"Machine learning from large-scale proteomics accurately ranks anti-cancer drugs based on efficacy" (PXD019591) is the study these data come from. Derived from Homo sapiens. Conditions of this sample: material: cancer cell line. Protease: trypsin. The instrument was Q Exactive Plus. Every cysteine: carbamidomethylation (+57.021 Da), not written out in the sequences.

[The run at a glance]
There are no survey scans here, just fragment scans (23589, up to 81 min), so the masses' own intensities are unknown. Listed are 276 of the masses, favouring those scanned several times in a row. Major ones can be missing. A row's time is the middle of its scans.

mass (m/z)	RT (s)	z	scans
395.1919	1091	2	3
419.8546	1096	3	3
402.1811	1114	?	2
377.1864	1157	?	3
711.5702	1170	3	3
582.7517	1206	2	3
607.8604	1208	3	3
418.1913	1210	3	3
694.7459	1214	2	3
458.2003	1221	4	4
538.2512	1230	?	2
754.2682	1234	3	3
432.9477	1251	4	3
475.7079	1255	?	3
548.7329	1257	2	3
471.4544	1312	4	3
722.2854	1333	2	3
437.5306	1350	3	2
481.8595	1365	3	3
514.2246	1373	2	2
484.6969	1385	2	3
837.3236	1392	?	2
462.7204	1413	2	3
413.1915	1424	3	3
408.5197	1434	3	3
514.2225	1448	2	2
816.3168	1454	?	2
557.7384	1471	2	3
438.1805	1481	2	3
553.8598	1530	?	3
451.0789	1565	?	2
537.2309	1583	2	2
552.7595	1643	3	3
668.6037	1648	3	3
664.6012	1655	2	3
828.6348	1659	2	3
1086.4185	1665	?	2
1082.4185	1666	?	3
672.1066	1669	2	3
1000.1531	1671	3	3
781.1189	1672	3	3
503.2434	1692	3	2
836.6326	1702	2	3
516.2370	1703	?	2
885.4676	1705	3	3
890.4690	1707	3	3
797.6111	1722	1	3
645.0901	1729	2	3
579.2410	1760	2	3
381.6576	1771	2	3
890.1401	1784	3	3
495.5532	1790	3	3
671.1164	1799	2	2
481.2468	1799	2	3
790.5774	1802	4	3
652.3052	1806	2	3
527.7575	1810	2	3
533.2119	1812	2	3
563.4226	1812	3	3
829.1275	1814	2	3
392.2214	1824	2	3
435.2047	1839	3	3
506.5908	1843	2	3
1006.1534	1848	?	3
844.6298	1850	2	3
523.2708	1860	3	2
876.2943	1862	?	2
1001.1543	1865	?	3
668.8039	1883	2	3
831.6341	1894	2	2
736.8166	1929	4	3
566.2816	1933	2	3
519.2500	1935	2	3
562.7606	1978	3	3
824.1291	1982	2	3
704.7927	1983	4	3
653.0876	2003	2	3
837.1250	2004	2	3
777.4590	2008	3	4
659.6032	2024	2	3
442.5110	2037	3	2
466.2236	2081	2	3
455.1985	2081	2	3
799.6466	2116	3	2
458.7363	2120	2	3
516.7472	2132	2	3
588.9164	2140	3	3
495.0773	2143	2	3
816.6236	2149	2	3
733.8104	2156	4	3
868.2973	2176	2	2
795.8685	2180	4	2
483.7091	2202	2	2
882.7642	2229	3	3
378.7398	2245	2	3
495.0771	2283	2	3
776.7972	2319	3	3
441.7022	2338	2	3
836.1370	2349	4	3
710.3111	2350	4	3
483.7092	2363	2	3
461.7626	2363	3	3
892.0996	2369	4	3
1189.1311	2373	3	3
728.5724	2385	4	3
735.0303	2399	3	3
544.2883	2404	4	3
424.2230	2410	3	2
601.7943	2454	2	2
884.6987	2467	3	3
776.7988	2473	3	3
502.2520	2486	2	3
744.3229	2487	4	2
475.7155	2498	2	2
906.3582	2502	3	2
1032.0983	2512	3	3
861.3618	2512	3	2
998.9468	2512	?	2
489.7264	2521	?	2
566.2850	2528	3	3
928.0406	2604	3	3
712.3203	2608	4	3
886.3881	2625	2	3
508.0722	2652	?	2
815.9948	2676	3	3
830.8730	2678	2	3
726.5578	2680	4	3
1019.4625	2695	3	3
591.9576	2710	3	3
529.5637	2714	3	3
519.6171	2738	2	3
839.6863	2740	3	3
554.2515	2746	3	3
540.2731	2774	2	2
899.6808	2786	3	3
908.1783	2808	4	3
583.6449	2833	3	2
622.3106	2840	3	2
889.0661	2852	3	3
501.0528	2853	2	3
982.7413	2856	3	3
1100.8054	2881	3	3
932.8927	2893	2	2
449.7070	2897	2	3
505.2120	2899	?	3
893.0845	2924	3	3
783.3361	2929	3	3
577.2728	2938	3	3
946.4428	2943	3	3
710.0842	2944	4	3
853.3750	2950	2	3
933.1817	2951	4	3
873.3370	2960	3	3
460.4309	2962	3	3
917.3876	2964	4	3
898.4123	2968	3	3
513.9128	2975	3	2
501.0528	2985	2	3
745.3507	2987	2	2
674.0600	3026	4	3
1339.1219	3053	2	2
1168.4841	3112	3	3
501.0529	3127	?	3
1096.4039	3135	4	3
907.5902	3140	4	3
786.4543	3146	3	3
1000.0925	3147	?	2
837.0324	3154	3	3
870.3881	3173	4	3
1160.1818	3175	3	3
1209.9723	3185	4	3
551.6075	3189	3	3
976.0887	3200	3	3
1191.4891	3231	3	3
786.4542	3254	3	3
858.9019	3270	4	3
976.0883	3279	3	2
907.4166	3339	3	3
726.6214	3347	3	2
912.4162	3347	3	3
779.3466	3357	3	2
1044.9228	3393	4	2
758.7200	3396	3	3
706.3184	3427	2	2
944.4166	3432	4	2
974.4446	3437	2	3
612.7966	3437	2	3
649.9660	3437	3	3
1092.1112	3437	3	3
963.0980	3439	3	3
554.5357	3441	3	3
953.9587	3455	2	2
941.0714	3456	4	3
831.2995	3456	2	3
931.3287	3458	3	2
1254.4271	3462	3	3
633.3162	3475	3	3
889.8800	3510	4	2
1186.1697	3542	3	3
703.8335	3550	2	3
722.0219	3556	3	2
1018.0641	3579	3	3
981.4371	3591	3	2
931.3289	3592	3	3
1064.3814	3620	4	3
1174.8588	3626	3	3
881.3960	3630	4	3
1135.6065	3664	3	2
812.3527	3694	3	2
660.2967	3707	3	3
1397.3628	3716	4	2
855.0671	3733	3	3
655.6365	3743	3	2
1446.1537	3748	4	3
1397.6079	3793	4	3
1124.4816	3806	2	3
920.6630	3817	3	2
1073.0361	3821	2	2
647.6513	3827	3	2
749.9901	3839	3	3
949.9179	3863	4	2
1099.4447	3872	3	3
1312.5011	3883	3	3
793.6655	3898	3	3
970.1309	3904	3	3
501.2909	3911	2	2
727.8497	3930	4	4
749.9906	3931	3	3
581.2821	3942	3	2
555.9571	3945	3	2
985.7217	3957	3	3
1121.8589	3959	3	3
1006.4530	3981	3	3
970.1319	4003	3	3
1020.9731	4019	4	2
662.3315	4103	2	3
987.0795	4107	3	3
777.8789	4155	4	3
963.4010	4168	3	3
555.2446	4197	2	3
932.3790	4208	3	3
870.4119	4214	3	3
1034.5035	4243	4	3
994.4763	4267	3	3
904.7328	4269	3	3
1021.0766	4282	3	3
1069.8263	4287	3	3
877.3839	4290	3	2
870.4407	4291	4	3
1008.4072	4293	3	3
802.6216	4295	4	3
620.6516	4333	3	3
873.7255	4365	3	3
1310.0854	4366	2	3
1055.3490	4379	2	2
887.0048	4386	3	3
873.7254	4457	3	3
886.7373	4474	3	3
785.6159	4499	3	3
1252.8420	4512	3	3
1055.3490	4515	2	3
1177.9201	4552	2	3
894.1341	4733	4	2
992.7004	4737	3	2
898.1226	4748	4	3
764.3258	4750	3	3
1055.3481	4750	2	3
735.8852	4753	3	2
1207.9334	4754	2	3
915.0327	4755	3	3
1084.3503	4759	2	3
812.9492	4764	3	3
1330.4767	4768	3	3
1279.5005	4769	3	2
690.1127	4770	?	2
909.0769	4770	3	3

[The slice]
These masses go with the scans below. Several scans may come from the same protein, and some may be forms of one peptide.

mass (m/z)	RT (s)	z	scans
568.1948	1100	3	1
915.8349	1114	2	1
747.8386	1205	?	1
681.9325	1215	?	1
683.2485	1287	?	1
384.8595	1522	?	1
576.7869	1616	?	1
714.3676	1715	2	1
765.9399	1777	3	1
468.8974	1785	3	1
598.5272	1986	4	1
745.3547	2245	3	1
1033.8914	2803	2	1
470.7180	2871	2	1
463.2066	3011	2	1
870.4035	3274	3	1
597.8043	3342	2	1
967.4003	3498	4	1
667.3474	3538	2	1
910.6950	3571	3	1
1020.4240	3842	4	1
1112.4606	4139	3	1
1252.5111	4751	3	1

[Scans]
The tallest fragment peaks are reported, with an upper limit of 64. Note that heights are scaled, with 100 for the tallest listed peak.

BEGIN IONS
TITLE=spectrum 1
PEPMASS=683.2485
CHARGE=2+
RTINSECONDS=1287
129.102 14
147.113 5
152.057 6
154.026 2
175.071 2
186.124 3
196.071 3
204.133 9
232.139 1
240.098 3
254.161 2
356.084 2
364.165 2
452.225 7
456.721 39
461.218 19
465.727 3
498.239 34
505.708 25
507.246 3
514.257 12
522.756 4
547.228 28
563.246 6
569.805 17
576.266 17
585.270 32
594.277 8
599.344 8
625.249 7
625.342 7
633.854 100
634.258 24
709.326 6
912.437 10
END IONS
Likeliest peptide: SST[Phospho]PRES[Phospho]PCGK
How sure: 98%
Protein: E3 SUMO-protein ligase RanBP2 (RANBP2, P49792) (or a close relative)
Fragment annotation:
- 129.102: y1-18
- 147.113: y1
- 175.071: b2
- 186.124: y2-18
- 204.133: y2
- 356.084: b3
- 364.165: y3
- 456.721: y8-98^2
- 461.218: y4
- 505.708: y8^2
- 547.228: y9-98^2
- 634.258: prec-98^2
- 912.437: y8-98

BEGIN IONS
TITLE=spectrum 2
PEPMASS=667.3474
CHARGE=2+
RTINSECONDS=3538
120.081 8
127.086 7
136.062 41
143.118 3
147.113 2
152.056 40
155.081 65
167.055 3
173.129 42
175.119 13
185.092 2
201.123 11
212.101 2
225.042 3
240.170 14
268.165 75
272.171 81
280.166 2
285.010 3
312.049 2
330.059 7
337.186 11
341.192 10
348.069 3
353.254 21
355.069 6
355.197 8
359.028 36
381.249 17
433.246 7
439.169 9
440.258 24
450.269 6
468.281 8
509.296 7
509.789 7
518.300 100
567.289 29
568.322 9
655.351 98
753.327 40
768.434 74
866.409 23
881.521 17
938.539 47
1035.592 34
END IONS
Likeliest peptide: SLPGLLSQVS[Phospho]PR
How sure: 99%
Protein: Alsin (ALS2, Q96Q42)
Fragment annotation:
- 127.086: internal PG-28
- 155.081: internal PG
- 173.129: a2
- 175.119: y1
- 201.123: b2
- 268.165: internal LPG
- 272.171: y2
- 280.166: b3-18
- 337.186: b4-18
- 341.192: y3-98
- 355.197: b4
- 381.249: internal LPGL
- 439.169: y3
- 440.258: y4-98
- 450.269: b5-18
- 468.281: b5
- 518.300: y10-98^2
- 567.289: y10^2
- 568.322: y5-98
- 655.351: y6-98
- 753.327: y6
- 768.434: y7-98
- 866.409: y7
- 881.521: y8-98
- 938.539: y9-98
- 1035.592: y10-98

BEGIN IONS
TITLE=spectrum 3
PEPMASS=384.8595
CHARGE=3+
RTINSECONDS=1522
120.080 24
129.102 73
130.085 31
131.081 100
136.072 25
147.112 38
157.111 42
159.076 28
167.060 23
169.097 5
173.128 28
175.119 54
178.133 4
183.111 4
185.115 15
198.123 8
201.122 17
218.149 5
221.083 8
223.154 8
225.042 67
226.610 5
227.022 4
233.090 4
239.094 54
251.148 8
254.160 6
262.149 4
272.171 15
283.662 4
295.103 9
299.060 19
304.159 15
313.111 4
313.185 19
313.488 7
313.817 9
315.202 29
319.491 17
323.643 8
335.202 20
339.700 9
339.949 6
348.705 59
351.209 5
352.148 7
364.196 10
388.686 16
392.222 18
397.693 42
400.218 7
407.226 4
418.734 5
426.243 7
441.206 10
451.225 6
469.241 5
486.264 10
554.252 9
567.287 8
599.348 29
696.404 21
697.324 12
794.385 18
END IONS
Likeliest peptide: SALSPSKS[Phospho]PAK
How sure: 75%
Could also be: SALSPS[Phospho]KSPAK (20%)
Localization is not certain.
Protein: E3 SUMO-protein ligase RanBP2 (RANBP2, P49792) (or a close relative)
Fragment annotation (top candidate):
- 129.102: y1-18
- 130.085: y1-17
- 131.081: a2
- 147.112: y1
- 159.076: b2
- 169.097: internal PA
- 201.122: y2-17
- 218.149: y2
- 233.090: y4-17^2
- 313.185: internal PSK
- 315.202: y3
- 348.705: y7-98^2
- 388.686: y7-18^2
- 392.222: y8-98^2
- 397.693: y7^2
- 400.218: internal SPSK
- 441.206: y8^2
- 599.348: y6-98
- 696.404: y7-98
- 697.324: y6
- 794.385: y7

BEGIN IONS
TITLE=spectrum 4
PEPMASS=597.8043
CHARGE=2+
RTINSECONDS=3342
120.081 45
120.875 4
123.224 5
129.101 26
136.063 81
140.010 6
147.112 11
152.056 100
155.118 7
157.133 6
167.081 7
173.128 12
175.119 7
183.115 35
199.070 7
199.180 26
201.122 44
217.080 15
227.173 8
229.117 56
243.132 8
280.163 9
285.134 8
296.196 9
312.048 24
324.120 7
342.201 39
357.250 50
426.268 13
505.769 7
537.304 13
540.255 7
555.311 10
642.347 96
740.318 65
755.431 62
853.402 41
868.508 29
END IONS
Likeliest peptide: LDLISES[Phospho]PIK
How sure: 99%
Protein: Heterogeneous nuclear ribonucleoprotein K (HNRNPK, P61978)
Fragment annotation:
- 129.101: y1-18
- 147.112: y1
- 199.070: internal SE-18
- 199.180: internal LI-28
- 201.122: a2
- 217.080: internal SE
- 227.173: internal LI
- 229.117: b2
- 342.201: b3
- 357.250: y3
- 426.268: y4-98
- 555.311: y5-98
- 642.347: y6-98
- 740.318: y6
- 755.431: y7-98
- 853.402: y7
- 868.508: y8-98

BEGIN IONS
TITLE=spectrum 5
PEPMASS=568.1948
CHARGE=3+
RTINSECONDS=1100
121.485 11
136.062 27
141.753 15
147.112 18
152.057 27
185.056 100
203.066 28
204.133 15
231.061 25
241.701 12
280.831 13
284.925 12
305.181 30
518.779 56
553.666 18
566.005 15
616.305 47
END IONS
Likeliest peptide: DDDS[Phospho]DDESQSSHTGK
How sure: 45%
Could also be: DDDSDDES[Phospho]QSSHTGK (35%)
Localization is not certain.
Protein: E3 UFM1-protein ligase 1 (UFL1, O94874)
Fragment annotation (top candidate):
- 147.112: y1
- 203.066: a2
- 204.133: y2
- 231.061: b2
- 305.181: y3
- 616.305: y6

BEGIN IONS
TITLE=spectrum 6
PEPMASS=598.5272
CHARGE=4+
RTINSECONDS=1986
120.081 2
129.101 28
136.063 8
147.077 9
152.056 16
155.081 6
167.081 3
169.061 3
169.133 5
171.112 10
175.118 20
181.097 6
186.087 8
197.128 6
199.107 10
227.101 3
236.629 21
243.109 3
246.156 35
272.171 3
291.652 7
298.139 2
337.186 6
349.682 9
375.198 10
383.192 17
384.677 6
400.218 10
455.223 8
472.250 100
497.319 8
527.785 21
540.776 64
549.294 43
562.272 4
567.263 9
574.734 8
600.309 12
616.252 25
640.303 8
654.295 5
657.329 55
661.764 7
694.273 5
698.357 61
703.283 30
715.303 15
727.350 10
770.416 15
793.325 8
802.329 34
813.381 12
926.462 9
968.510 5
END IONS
Likeliest peptide: SS[Phospho]PVNNHHSPGQTPTLGQPEAR
How sure: 35%
Could also be: SSPVNNHHS[Phospho]PGQTPTLGQPEAR (30%); S[Phospho]SPVNNHHSPGQTPTLGQPEAR (15%)
Localization is not certain.
Protein: Centrosomal protein of 170 kDa (CEP170, Q5SW79) (or a close relative)
Fragment annotation (top candidate):
- 155.081: internal PG
- 169.133: internal PV-28
- 171.112: internal LG
- 175.118: y1
- 181.097: internal TP-18
- 186.087: internal GQ
- 197.128: internal PV
- 199.107: internal TP
- 227.101: internal PE
- 236.629: y4^2
- 246.156: y2
- 291.652: y5-18^2
- 298.139: internal PEA
- 375.198: y3
- 400.218: internal TLGQ
- 455.223: y4-17
- 472.250: y4
- 562.272: internal PVNNH
- 600.309: y5
- 640.303: y6-17
- 657.329: y6
- 661.764: b12^2
- 703.283: b13-18^2
- 770.416: y7
- 802.329: b15-18^2
- 968.510: y9

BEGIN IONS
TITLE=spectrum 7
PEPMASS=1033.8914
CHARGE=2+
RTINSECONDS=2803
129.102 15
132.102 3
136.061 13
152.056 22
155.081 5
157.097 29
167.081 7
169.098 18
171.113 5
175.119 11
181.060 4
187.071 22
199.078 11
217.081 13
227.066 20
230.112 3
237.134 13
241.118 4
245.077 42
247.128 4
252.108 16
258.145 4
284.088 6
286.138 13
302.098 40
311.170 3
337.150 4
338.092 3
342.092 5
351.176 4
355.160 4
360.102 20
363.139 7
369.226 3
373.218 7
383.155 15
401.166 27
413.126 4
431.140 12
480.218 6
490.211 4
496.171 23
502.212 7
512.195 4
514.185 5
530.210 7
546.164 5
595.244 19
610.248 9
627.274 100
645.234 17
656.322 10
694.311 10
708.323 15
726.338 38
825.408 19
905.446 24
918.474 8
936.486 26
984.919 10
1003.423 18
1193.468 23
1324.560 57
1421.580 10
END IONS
Likeliest peptide: VGEDEDGS[Phospho]DEEVVHNEDI
How sure: 99%
Protein: E3 SUMO-protein ligase RanBP2 (RANBP2, P49792)
Fragment annotation:
- 129.102: a2
- 132.102: y1
- 157.097: b2
- 187.071: internal GE
- 217.081: internal ED-28
- 227.066: internal ED-18
- 237.134: internal VH
- 245.077: internal ED
- 247.128: y2
- 252.108: internal HN
- 258.145: a3
- 284.088: internal GED-18
- 286.138: b3
- 302.098: internal GED
- 342.092: internal DED-18
- 351.176: internal VHN
- 360.102: internal DED
- 383.155: b4-18
- 401.166: b4
- 431.140: internal GEDE
- 480.218: internal VHNE
- 490.211: y4
- 502.212: a5
- 512.195: b5-18
- 530.210: b5
- 610.248: y5-17
- 627.274: y5
- 645.234: b6
- 708.323: y6-18
- 726.338: y6
- 825.408: y7
- 1324.560: y12-98

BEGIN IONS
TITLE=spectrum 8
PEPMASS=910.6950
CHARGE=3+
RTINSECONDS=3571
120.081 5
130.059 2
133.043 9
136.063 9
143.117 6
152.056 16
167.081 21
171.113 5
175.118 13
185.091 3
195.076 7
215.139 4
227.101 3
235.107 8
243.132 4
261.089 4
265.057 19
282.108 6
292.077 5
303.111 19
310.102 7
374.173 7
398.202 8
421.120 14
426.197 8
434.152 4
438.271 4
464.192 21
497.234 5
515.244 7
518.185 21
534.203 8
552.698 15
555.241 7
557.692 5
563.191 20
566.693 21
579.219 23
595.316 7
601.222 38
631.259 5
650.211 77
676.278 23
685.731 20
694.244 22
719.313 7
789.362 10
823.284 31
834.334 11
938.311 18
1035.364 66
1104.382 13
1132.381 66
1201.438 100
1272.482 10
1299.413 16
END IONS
Likeliest peptide: AACMEILQGSGLEAPS[Phospho]PDEDDCER
How sure: 99%
Protein: Zinc finger and BTB domain-containing protein 7B (ZBTB7B, O15156)
Fragment annotation:
- 133.043: C(cam) immonium
- 143.117: internal GL-28
- 171.113: internal GL
- 175.118: y1
- 215.139: internal EI-28
- 243.132: internal EI
- 261.089: internal ME
- 265.057: internal PS[Phospho]
- 292.077: internal CM
- 303.111: b3
- 374.173: internal MEI
- 421.120: internal CME
- 434.152: b4
- 464.192: y3
- 518.185: y8^2
- 534.203: internal CMEI
- 552.698: y9-98^2
- 563.191: b5
- 579.219: y4
- 601.222: y10-98^2
- 650.211: y10^2
- 676.278: b6
- 685.731: y11^2
- 694.244: y5
- 789.362: b7
- 823.284: y6
- 938.311: y7
- 1035.364: y8
- 1104.382: y9-98
- 1201.438: y10-98
- 1272.482: y11-98
- 1299.413: y10

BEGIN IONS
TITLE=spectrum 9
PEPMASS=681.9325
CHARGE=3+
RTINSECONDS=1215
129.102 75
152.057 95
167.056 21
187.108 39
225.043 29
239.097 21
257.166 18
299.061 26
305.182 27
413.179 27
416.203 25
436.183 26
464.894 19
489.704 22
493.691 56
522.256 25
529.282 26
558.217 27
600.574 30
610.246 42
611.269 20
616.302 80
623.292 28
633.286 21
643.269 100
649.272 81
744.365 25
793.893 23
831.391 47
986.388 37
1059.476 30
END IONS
Likeliest peptide: GRKDDDS[Phospho]DDESQSSHTGK
How sure: 90%
Protein: E3 UFM1-protein ligase 1 (UFL1, O94874)
Fragment annotation:
- 129.102: y1-18
- 187.108: y2-17
- 305.182: y3
- 413.179: internal SSHT
- 416.203: y8^2
- 436.183: b8-98^2
- 493.691: b9-98^2
- 529.282: y5
- 558.217: b10-98^2
- 616.302: y6
- 649.272: prec-98^3
- 744.365: y7
- 831.391: y8
- 986.388: b9-98

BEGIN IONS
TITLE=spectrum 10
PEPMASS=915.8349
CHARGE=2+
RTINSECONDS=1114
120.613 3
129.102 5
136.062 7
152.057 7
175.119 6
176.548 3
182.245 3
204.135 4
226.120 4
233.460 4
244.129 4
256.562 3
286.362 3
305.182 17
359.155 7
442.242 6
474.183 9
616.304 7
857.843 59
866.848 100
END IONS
Likeliest peptide: KDDDS[Phospho]DDESQSSHTGK
How sure: 50%
Could also be: KDDDSDDES[Phospho]QSSHTGK (35%)
Localization is not certain.
Protein: E3 UFM1-protein ligase 1 (UFL1, O94874)
Fragment annotation (top candidate):
- 129.102: y1-18
- 204.135: y2
- 226.120: b2-18
- 244.129: b2
- 305.182: y3
- 359.155: b3
- 442.242: y4
- 474.183: b4
- 616.304: y6
- 866.848: prec-98^2

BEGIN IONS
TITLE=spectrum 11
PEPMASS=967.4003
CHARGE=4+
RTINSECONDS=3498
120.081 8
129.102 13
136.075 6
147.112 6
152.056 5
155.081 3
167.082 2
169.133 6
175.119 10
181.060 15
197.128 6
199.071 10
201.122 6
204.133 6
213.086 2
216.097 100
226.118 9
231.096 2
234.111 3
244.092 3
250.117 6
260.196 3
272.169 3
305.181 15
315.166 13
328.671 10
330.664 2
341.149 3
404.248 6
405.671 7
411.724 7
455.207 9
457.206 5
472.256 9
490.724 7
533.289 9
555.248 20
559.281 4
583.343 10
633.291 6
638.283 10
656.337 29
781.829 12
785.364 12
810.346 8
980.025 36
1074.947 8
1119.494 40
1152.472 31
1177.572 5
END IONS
Likeliest peptide: SQVPPFDS[Phospho]HEVAEVGFS[Phospho]SNDDEDKDDDVIEVTGK
How sure: 35%
Could also be: SQVPPFDS[Phospho]HEVAEVGFSS[Phospho]NDDEDKDDDVIEVTGK (30%); SQVPPFDSHEVAEVGFS[Phospho]S[Phospho]NDDEDKDDDVIEVTGK (20%)
Localization is not certain.
Protein: Helicase ARIP4 (RAD54L2, Q9Y4B4)
Fragment annotation (top candidate):
- 120.081: F immonium
- 129.102: y1-18
- 147.112: y1
- 169.133: internal VP-28
- 197.128: internal VP
- 199.071: b2-17
- 201.122: internal VT
- 204.133: y2
- 216.097: b2
- 305.181: y3
- 315.166: b3
- 404.248: y4
- 457.206: internal PPFD
- 533.289: y5
- 656.337: b6

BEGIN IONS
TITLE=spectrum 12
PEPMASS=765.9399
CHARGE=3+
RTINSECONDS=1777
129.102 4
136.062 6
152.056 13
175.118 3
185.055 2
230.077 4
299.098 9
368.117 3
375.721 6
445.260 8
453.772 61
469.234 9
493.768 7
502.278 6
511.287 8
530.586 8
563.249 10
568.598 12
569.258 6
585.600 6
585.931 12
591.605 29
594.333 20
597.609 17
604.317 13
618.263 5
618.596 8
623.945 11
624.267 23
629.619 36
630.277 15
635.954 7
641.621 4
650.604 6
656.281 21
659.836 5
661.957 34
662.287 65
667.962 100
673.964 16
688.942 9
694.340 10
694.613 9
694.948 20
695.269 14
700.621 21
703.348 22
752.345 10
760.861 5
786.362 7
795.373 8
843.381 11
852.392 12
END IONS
Likeliest peptide: DNS[Phospho]NS[Phospho]DS[Phospho]EGEDRRPAGPPR
How sure: 98%
Protein: NFATC2-interacting protein (NFATC2IP, Q8NCF5)
Fragment annotation:
- 175.118: y1
- 230.077: b2
- 299.098: b3-98
- 375.721: y7^2
- 445.260: y8-17^2
- 453.772: y8^2
- 502.278: y9-18^2
- 511.287: y9^2
- 594.333: y6
- 604.317: y11^2
- 659.836: y12-18^2
- 703.348: y13-98^2
- 760.861: y14-98^2

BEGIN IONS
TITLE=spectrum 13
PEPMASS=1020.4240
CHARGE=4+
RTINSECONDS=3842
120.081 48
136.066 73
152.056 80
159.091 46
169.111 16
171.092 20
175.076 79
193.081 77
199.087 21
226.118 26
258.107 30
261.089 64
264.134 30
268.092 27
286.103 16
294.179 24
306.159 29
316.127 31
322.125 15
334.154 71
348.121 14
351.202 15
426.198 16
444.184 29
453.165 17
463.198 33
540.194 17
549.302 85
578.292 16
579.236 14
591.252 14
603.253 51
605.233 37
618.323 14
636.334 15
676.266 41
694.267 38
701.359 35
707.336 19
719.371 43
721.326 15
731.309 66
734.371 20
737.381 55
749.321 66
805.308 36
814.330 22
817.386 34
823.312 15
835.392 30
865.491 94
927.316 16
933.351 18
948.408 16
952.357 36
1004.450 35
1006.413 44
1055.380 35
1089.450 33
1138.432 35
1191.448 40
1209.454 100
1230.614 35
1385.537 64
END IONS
Likeliest peptide: FWEQSAPTGPPVSTPGPPDDDEEEGAPTT[Phospho]PQAEGAMESS
How sure: 60%
Could also be: FWEQSAPTGPPVST[Phospho]PGPPDDDEEEGAPTTPQAEGAMESS (15%); FWEQSAPTGPPVS[Phospho]TPGPPDDDEEEGAPTTPQAEGAMESS (5%)
Localization is not certain.
Protein: Zinc finger and BTB domain-containing protein 7B (ZBTB7B, O15156)
Fragment annotation (top candidate):
- 120.081: F immonium
- 159.091: W immonium
- 193.081: y2
- 226.118: internal GAP
- 258.107: internal EGA
- 294.179: internal PPV
- 306.159: a2
- 322.125: y3
- 334.154: b2
- 348.121: internal MES
- 351.202: internal GPPV
- 426.198: internal PQAE
- 444.184: internal WEQ
- 453.165: y4
- 463.198: b3
- 540.194: internal PPDDD
- 549.302: internal PTGPPV
- 591.252: b4
- 605.233: internal PTT[Phospho]PQ
- 676.266: internal PTT[Phospho]PQA
- 721.326: a6
- 731.309: b6-18
- 749.321: b6
- 1004.450: b9
- 1006.413: y10
- 1089.450: y11-98
- 1385.537: y13

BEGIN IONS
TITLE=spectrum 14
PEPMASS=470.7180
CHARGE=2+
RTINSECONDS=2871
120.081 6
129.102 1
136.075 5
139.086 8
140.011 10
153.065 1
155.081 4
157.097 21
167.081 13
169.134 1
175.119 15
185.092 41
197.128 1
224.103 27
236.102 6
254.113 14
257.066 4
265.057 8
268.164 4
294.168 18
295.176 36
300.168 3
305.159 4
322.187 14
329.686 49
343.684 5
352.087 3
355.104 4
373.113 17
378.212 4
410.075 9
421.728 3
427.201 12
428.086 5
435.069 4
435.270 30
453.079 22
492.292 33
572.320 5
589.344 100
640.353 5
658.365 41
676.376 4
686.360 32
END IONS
Likeliest peptide: SPS[Phospho]PGLFR
How sure: 95%
Protein: Claspin (CLSPN, Q9HAW4)
Fragment annotation:
- 120.081: F immonium
- 155.081: internal PG
- 157.097: a2
- 167.081: b2-18
- 175.119: y1
- 185.092: b2
- 254.113: b3-98
- 265.057: internal PS[Phospho]
- 268.164: internal PGL
- 295.176: y5^2
- 305.159: y2-17
- 322.187: y2
- 329.686: y6-98^2
- 352.087: b3
- 378.212: y7-98^2
- 421.728: prec-98^2
- 427.201: y7^2
- 435.270: y3
- 492.292: y4
- 572.320: y5-17
- 589.344: y5
- 658.365: y6-98

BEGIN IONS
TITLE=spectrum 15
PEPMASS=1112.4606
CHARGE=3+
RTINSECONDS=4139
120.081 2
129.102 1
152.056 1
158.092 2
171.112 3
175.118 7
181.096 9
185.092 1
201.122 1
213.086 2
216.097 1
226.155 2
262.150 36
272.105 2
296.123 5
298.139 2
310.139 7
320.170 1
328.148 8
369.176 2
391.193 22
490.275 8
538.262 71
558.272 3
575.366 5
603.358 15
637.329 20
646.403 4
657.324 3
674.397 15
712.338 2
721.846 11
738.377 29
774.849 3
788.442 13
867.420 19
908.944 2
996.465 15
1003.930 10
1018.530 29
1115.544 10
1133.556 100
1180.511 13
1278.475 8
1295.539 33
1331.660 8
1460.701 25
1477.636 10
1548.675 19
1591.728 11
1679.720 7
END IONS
Likeliest peptide: RYGLLANTEDPTEMAS[Phospho]LDS[Phospho]DEETVFESR
How sure: 98%
Protein: Protein FAM174C (FAM174C, Q9BVV8)
Fragment annotation:
- 120.081: F immonium
- 158.092: y1-17
- 171.112: internal GL
- 175.118: y1
- 185.092: internal DP-28
- 201.122: internal TV
- 213.086: internal DP
- 216.097: internal NT
- 262.150: y2
- 310.139: internal PTE-18
- 320.170: b2
- 328.148: internal PTE
- 391.193: y3
- 490.275: b4
- 538.262: y4
- 558.272: b10-18^2
- 575.366: a5
- 603.358: b5
- 637.329: y5
- 646.403: a6
- 657.324: b12-18^2
- 674.397: b6
- 721.846: b13-18^2
- 738.377: y6
- 788.442: b7
- 867.420: y7
- 996.465: y8
- 1018.530: b9
- 1115.544: b10-18
- 1133.556: b10
- 1180.511: y10-98
- 1278.475: y10
- 1295.539: y11-98
- 1331.660: b12
- 1460.701: b13
- 1591.728: b14

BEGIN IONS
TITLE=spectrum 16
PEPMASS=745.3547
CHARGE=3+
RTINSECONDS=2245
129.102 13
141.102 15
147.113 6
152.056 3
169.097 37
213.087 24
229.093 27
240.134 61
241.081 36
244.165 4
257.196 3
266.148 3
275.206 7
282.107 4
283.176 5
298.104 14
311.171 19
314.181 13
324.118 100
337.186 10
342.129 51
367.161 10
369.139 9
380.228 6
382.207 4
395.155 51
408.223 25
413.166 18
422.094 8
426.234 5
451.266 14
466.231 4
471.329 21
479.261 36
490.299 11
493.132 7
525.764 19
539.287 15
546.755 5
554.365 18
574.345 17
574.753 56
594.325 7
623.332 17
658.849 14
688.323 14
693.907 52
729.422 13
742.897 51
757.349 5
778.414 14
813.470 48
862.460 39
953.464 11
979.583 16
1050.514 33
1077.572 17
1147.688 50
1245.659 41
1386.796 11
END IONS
Likeliest peptide: [Acetyl]-S[Phospho]ETAPAAPAAPAPAEKT[Phospho]PVKK
How sure: 90%
Could also be: [Acetyl]-SET[Phospho]APAAPAAPAPAEKT[Phospho]PVKK (5%)
Localization is not certain.
Protein: Histone H1.4 (H1-4, P10412)
Fragment annotation (top candidate):
- 129.102: y1-18
- 141.102: internal AP-28
- 147.113: y1
- 169.097: internal AP
- 240.134: internal APA
- 241.081: b2-98
- 257.196: y2-18
- 266.148: internal PAP
- 275.206: y2
- 311.171: internal APAA
- 337.186: internal PAAP
- 342.129: b3-98
- 382.207: y6-17^2
- 408.223: internal PAAPA
- 413.166: b4-98
- 422.094: b3-18
- 426.234: internal PAEK
- 466.231: internal PAPAE
- 471.329: y4
- 479.261: internal PAAPAA
- 490.299: y9-98^2
- 493.132: b4-18
- 539.287: y9^2
- 554.365: y5-98
- 574.345: y11-98^2
- 594.325: internal PAPAEK
- 623.332: y11^2
- 658.849: y12^2
- 693.907: y14-98^2
- 729.422: y15-98^2
- 742.897: y14^2
- 778.414: y15^2
- 813.470: y17-98^2
- 862.460: y17^2
- 979.583: y9-98
- 1077.572: y9
- 1147.688: y11-98
- 1245.659: y11
- 1386.796: y14-98

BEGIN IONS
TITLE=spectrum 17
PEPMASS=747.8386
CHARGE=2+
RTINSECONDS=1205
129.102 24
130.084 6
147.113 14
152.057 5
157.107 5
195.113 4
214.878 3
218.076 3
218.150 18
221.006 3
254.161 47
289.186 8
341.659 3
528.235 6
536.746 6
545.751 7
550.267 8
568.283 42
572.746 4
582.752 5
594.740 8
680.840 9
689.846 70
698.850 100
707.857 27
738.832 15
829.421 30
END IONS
Likeliest peptide: RPSASS[Phospho]PNNNTAAK
How sure: 70%
Could also be: RPSAS[Phospho]SPNNNTAAK (10%); RPS[Phospho]ASSPNNNTAAK (10%)
Localization is not certain.
Protein: Lysine-specific demethylase PHF2 (PHF2, O75151)
Fragment annotation (top candidate):
- 129.102: y1-18
- 130.084: y1-17
- 147.113: y1
- 218.150: y2
- 254.161: b2
- 289.186: y3
- 568.283: b6-98
- 594.740: b11-18^2
- 698.850: prec-98^2
- 738.832: prec-18^2
- 829.421: y8

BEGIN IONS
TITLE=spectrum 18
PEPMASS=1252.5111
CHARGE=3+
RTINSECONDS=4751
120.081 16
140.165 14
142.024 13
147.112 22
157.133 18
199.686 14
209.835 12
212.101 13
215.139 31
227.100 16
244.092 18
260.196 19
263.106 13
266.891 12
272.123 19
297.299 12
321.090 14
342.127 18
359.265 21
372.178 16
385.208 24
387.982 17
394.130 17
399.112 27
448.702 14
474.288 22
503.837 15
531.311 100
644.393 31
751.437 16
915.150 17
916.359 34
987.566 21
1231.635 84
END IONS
Likeliest peptide: ALENGDADEPS[Phospho]FS[Phospho]DPEDFVDDVSEEELLGDVLK
How sure: 55%
Protein: Eukaryotic translation initiation factor 3 subunit B (EIF3B, P55884), if the peptide is right
Fragment annotation:
- 120.081: F immonium
- 147.112: y1
- 157.133: a2
- 227.100: internal EP
- 244.092: internal EN
- 260.196: y2
- 272.123: internal GDV
- 342.127: internal DEP
- 359.265: y3
- 372.178: internal EEL
- 385.208: internal LGDV
- 474.288: y4
- 531.311: y5
- 644.393: y6
- 1231.635: y11

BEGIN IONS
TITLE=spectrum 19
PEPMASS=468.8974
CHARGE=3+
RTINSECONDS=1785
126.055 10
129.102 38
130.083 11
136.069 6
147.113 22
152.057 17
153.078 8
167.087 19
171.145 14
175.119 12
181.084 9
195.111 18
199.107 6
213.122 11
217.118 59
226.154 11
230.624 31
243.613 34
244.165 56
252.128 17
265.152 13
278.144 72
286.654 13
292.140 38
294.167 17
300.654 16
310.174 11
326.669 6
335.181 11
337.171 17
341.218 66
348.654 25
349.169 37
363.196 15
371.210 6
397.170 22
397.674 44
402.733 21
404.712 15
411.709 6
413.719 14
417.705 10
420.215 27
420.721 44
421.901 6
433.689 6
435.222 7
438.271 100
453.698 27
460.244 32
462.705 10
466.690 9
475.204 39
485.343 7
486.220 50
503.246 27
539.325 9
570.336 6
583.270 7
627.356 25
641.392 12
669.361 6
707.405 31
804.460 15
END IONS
Likeliest peptide: no peptide assigned

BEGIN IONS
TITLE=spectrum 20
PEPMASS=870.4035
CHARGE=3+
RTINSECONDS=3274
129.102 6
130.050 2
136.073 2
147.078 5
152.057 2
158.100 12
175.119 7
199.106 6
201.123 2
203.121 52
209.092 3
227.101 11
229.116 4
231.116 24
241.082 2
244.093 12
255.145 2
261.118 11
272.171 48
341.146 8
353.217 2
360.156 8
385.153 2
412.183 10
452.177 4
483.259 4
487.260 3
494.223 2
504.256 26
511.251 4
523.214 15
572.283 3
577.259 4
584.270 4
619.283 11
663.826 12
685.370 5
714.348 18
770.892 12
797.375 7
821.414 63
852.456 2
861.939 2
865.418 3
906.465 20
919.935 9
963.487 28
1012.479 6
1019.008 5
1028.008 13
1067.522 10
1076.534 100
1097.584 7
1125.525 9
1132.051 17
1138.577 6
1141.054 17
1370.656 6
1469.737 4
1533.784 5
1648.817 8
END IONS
Likeliest peptide: MVEPENAVTITPLRPEDDYS[Phospho]PR
How sure: 99%
Protein: Protein scribble homolog (SCRIB, Q14160)
Fragment annotation:
- 136.073: Y immonium
- 175.119: y1
- 199.106: internal TP
- 201.123: internal VT
- 203.121: a2
- 209.092: internal EP-18
- 227.101: internal EP
- 229.116: internal VE
- 231.116: b2
- 244.093: internal EN
- 255.145: y2-17
- 272.171: y2
- 341.146: internal PEN
- 360.156: b3
- 412.183: internal PENA
- 504.256: y4-98
- 511.251: internal PENAV
- 619.283: y5-98
- 663.826: y11-98^2
- 714.348: y12-98^2
- 770.892: y13-98^2
- 821.414: y14-98^2
- 906.465: y16-98^2
- 919.935: y15^2
- 963.487: y17-98^2
- 1012.479: y17^2
- 1028.008: y18-98^2
- 1076.534: y19-98^2
- 1125.525: y19^2
- 1141.054: y20-98^2

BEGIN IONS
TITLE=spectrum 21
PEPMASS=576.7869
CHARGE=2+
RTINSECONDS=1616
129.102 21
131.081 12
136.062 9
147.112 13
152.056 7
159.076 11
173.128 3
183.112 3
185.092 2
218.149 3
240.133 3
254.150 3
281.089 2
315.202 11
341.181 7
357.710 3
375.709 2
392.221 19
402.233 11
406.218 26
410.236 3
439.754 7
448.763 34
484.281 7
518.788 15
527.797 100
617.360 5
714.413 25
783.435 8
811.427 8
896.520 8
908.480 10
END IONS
Likeliest peptide: SALS[Phospho]PSKSPAK
How sure: 99%
Protein: E3 SUMO-protein ligase RanBP2 (RANBP2, P49792) (or a close relative)
Fragment annotation:
- 129.102: y1-18
- 131.081: a2
- 147.112: y1
- 159.076: b2
- 185.092: internal PS
- 218.149: y2
- 254.150: b3-18
- 281.089: internal LS[Phospho]
- 315.202: y3
- 341.181: b4-98
- 357.710: y7^2
- 392.221: y8-98^2
- 402.233: y4
- 448.763: y9-98^2
- 484.281: y10-98^2
- 527.797: prec-98^2
- 617.360: y6
- 714.413: y7
- 783.435: y8-98
- 896.520: y9-98
- 908.480: b10-98

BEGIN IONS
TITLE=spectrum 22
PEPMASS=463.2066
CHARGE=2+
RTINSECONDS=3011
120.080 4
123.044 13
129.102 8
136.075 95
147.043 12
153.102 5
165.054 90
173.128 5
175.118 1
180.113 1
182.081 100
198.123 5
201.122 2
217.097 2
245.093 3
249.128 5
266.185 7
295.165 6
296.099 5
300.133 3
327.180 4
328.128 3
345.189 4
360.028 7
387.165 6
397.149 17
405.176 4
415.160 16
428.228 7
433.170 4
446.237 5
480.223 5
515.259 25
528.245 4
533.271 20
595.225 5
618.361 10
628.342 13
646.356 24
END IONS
Likeliest peptide: KS[Phospho]FTSLY
How sure: 80%
Could also be: KSFT[Phospho]SLY (10%); KSFTS[Phospho]LY (10%)
Localization is not certain.
Protein: Centrosomal protein of 170 kDa (CEP170, Q5SW79)
Fragment annotation (top candidate):
- 120.080: F immonium
- 136.075: Y immonium
- 173.128: internal SL-28
- 182.081: y1
- 198.123: b2-98
- 201.122: internal SL
- 295.165: y2
- 296.099: b2
- 345.189: b3-98
- 446.237: b4-98
- 533.271: b5-98
- 646.356: b6-98

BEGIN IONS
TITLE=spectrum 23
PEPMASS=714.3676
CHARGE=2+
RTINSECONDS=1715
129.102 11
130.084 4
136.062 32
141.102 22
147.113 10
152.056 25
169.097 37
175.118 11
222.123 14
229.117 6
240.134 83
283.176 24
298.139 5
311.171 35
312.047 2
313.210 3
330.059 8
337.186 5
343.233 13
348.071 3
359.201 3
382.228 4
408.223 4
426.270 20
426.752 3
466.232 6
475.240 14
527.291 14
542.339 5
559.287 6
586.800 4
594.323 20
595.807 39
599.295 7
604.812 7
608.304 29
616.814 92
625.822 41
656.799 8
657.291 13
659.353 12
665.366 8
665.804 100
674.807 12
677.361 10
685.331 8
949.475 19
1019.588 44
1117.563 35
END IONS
Likeliest peptide: APAAPAPAEKT[Phospho]PVK
How sure: 99%
Protein: Histone H1.4 (H1-4, P10412)
Fragment annotation:
- 129.102: y1-18
- 130.084: y1-17
- 141.102: a2
- 147.113: y1
- 169.097: b2
- 222.123: b3-18
- 240.134: b3
- 283.176: a4
- 298.139: internal PAE
- 311.171: b4
- 337.186: internal PAAP
- 343.233: y3
- 408.223: b5
- 426.270: y4-98
- 466.232: y8-18^2
- 475.240: y8^2
- 559.287: y10^2
- 594.323: internal PAPAEK
- 949.475: y8
- 1019.588: y10-98
- 1117.563: y10

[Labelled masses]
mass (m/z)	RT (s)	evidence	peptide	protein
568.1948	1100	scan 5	DDDS[Phospho]DDESQSSHTGK (site uncertain)	UFL1
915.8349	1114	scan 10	KDDDS[Phospho]DDESQSSHTGK (site uncertain)	UFL1
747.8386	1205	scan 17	RPSASS[Phospho]PNNNTAAK (site uncertain)	PHF2
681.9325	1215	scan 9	GRKDDDS[Phospho]DDESQSSHTGK	UFL1
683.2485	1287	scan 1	SST[Phospho]PRES[Phospho]PCGK	RANBP2 (or a close relative)
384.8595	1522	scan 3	SALSPSKS[Phospho]PAK (site uncertain)	RANBP2 (or a close relative)
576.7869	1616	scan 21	SALS[Phospho]PSKSPAK	RANBP2 (or a close relative)
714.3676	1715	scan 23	APAAPAPAEKT[Phospho]PVK	H1-4
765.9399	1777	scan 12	DNS[Phospho]NS[Phospho]DS[Phospho]EGEDRRPAGPPR	NFATC2IP
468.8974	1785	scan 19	unlabelled	-
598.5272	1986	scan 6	SS[Phospho]PVNNHHSPGQTPTLGQPEAR (site uncertain)	CEP170 (or a close relative)
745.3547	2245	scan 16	[Acetyl]-S[Phospho]ETAPAAPAAPAPAEKT[Phospho]PVKK (site uncertain)	H1-4
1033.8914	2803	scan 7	VGEDEDGS[Phospho]DEEVVHNEDI	RANBP2
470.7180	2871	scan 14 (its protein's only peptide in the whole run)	SPS[Phospho]PGLFR	CLSPN (rests on one peptide)
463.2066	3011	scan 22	KS[Phospho]FTSLY (site uncertain)	CEP170
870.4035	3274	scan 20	MVEPENAVTITPLRPEDDYS[Phospho]PR	SCRIB
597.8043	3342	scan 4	LDLISES[Phospho]PIK	HNRNPK
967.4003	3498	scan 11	SQVPPFDS[Phospho]HEVAEVGFS[Phospho]SNDDEDKDDDVIEVTGK (site uncertain)	RAD54L2
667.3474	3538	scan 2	SLPGLLSQVS[Phospho]PR	ALS2
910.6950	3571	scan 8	AACMEILQGSGLEAPS[Phospho]PDEDDCER	ZBTB7B
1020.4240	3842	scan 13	FWEQSAPTGPPVSTPGPPDDDEEEGAPTT[Phospho]PQAEGAMESS (site uncertain)	ZBTB7B
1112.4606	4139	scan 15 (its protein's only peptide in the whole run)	RYGLLANTEDPTEMAS[Phospho]LDS[Phospho]DEETVFESR	FAM174C (rests on one peptide)
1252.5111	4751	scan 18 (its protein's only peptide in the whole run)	ALENGDADEPS[Phospho]FS[Phospho]DPEDFVDDVSEEELLGDVLK (uncertain)	EIF3B, if the peptide is right (rests on one peptide)

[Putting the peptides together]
- Scans 1, 3, 7 and 21: 3 peptides of E3 SUMO-protein ligase RanBP2 (RANBP2, P49792). These scans cover residues 2273-2283, 2456-2466 and 2893-2910 of its 3224 residues. 2 of the peptides could also come from a close relative.
- Scans 5, 9 and 10: 3 peptides of E3 UFM1-protein ligase 1 (UFL1, O94874). These scans cover residues 452-469 of its 794 residues.
- Scans 6 and 22: 2 peptides of Centrosomal protein of 170 kDa (CEP170, Q5SW79). These scans cover residues 957-963 and 1521-1542 of its 1584 residues. 1 of the peptides could also come from a close relative.
- Scans 8 and 13: 2 peptides of Zinc finger and BTB domain-containing protein 7B (ZBTB7B, O15156). These scans cover residues 135-158 and 501-539 of its 539 residues.
- Scans 16 and 23: 2 peptides of Histone H1.4 (H1-4, P10412). These scans cover residues 2-22 of its 219 residues.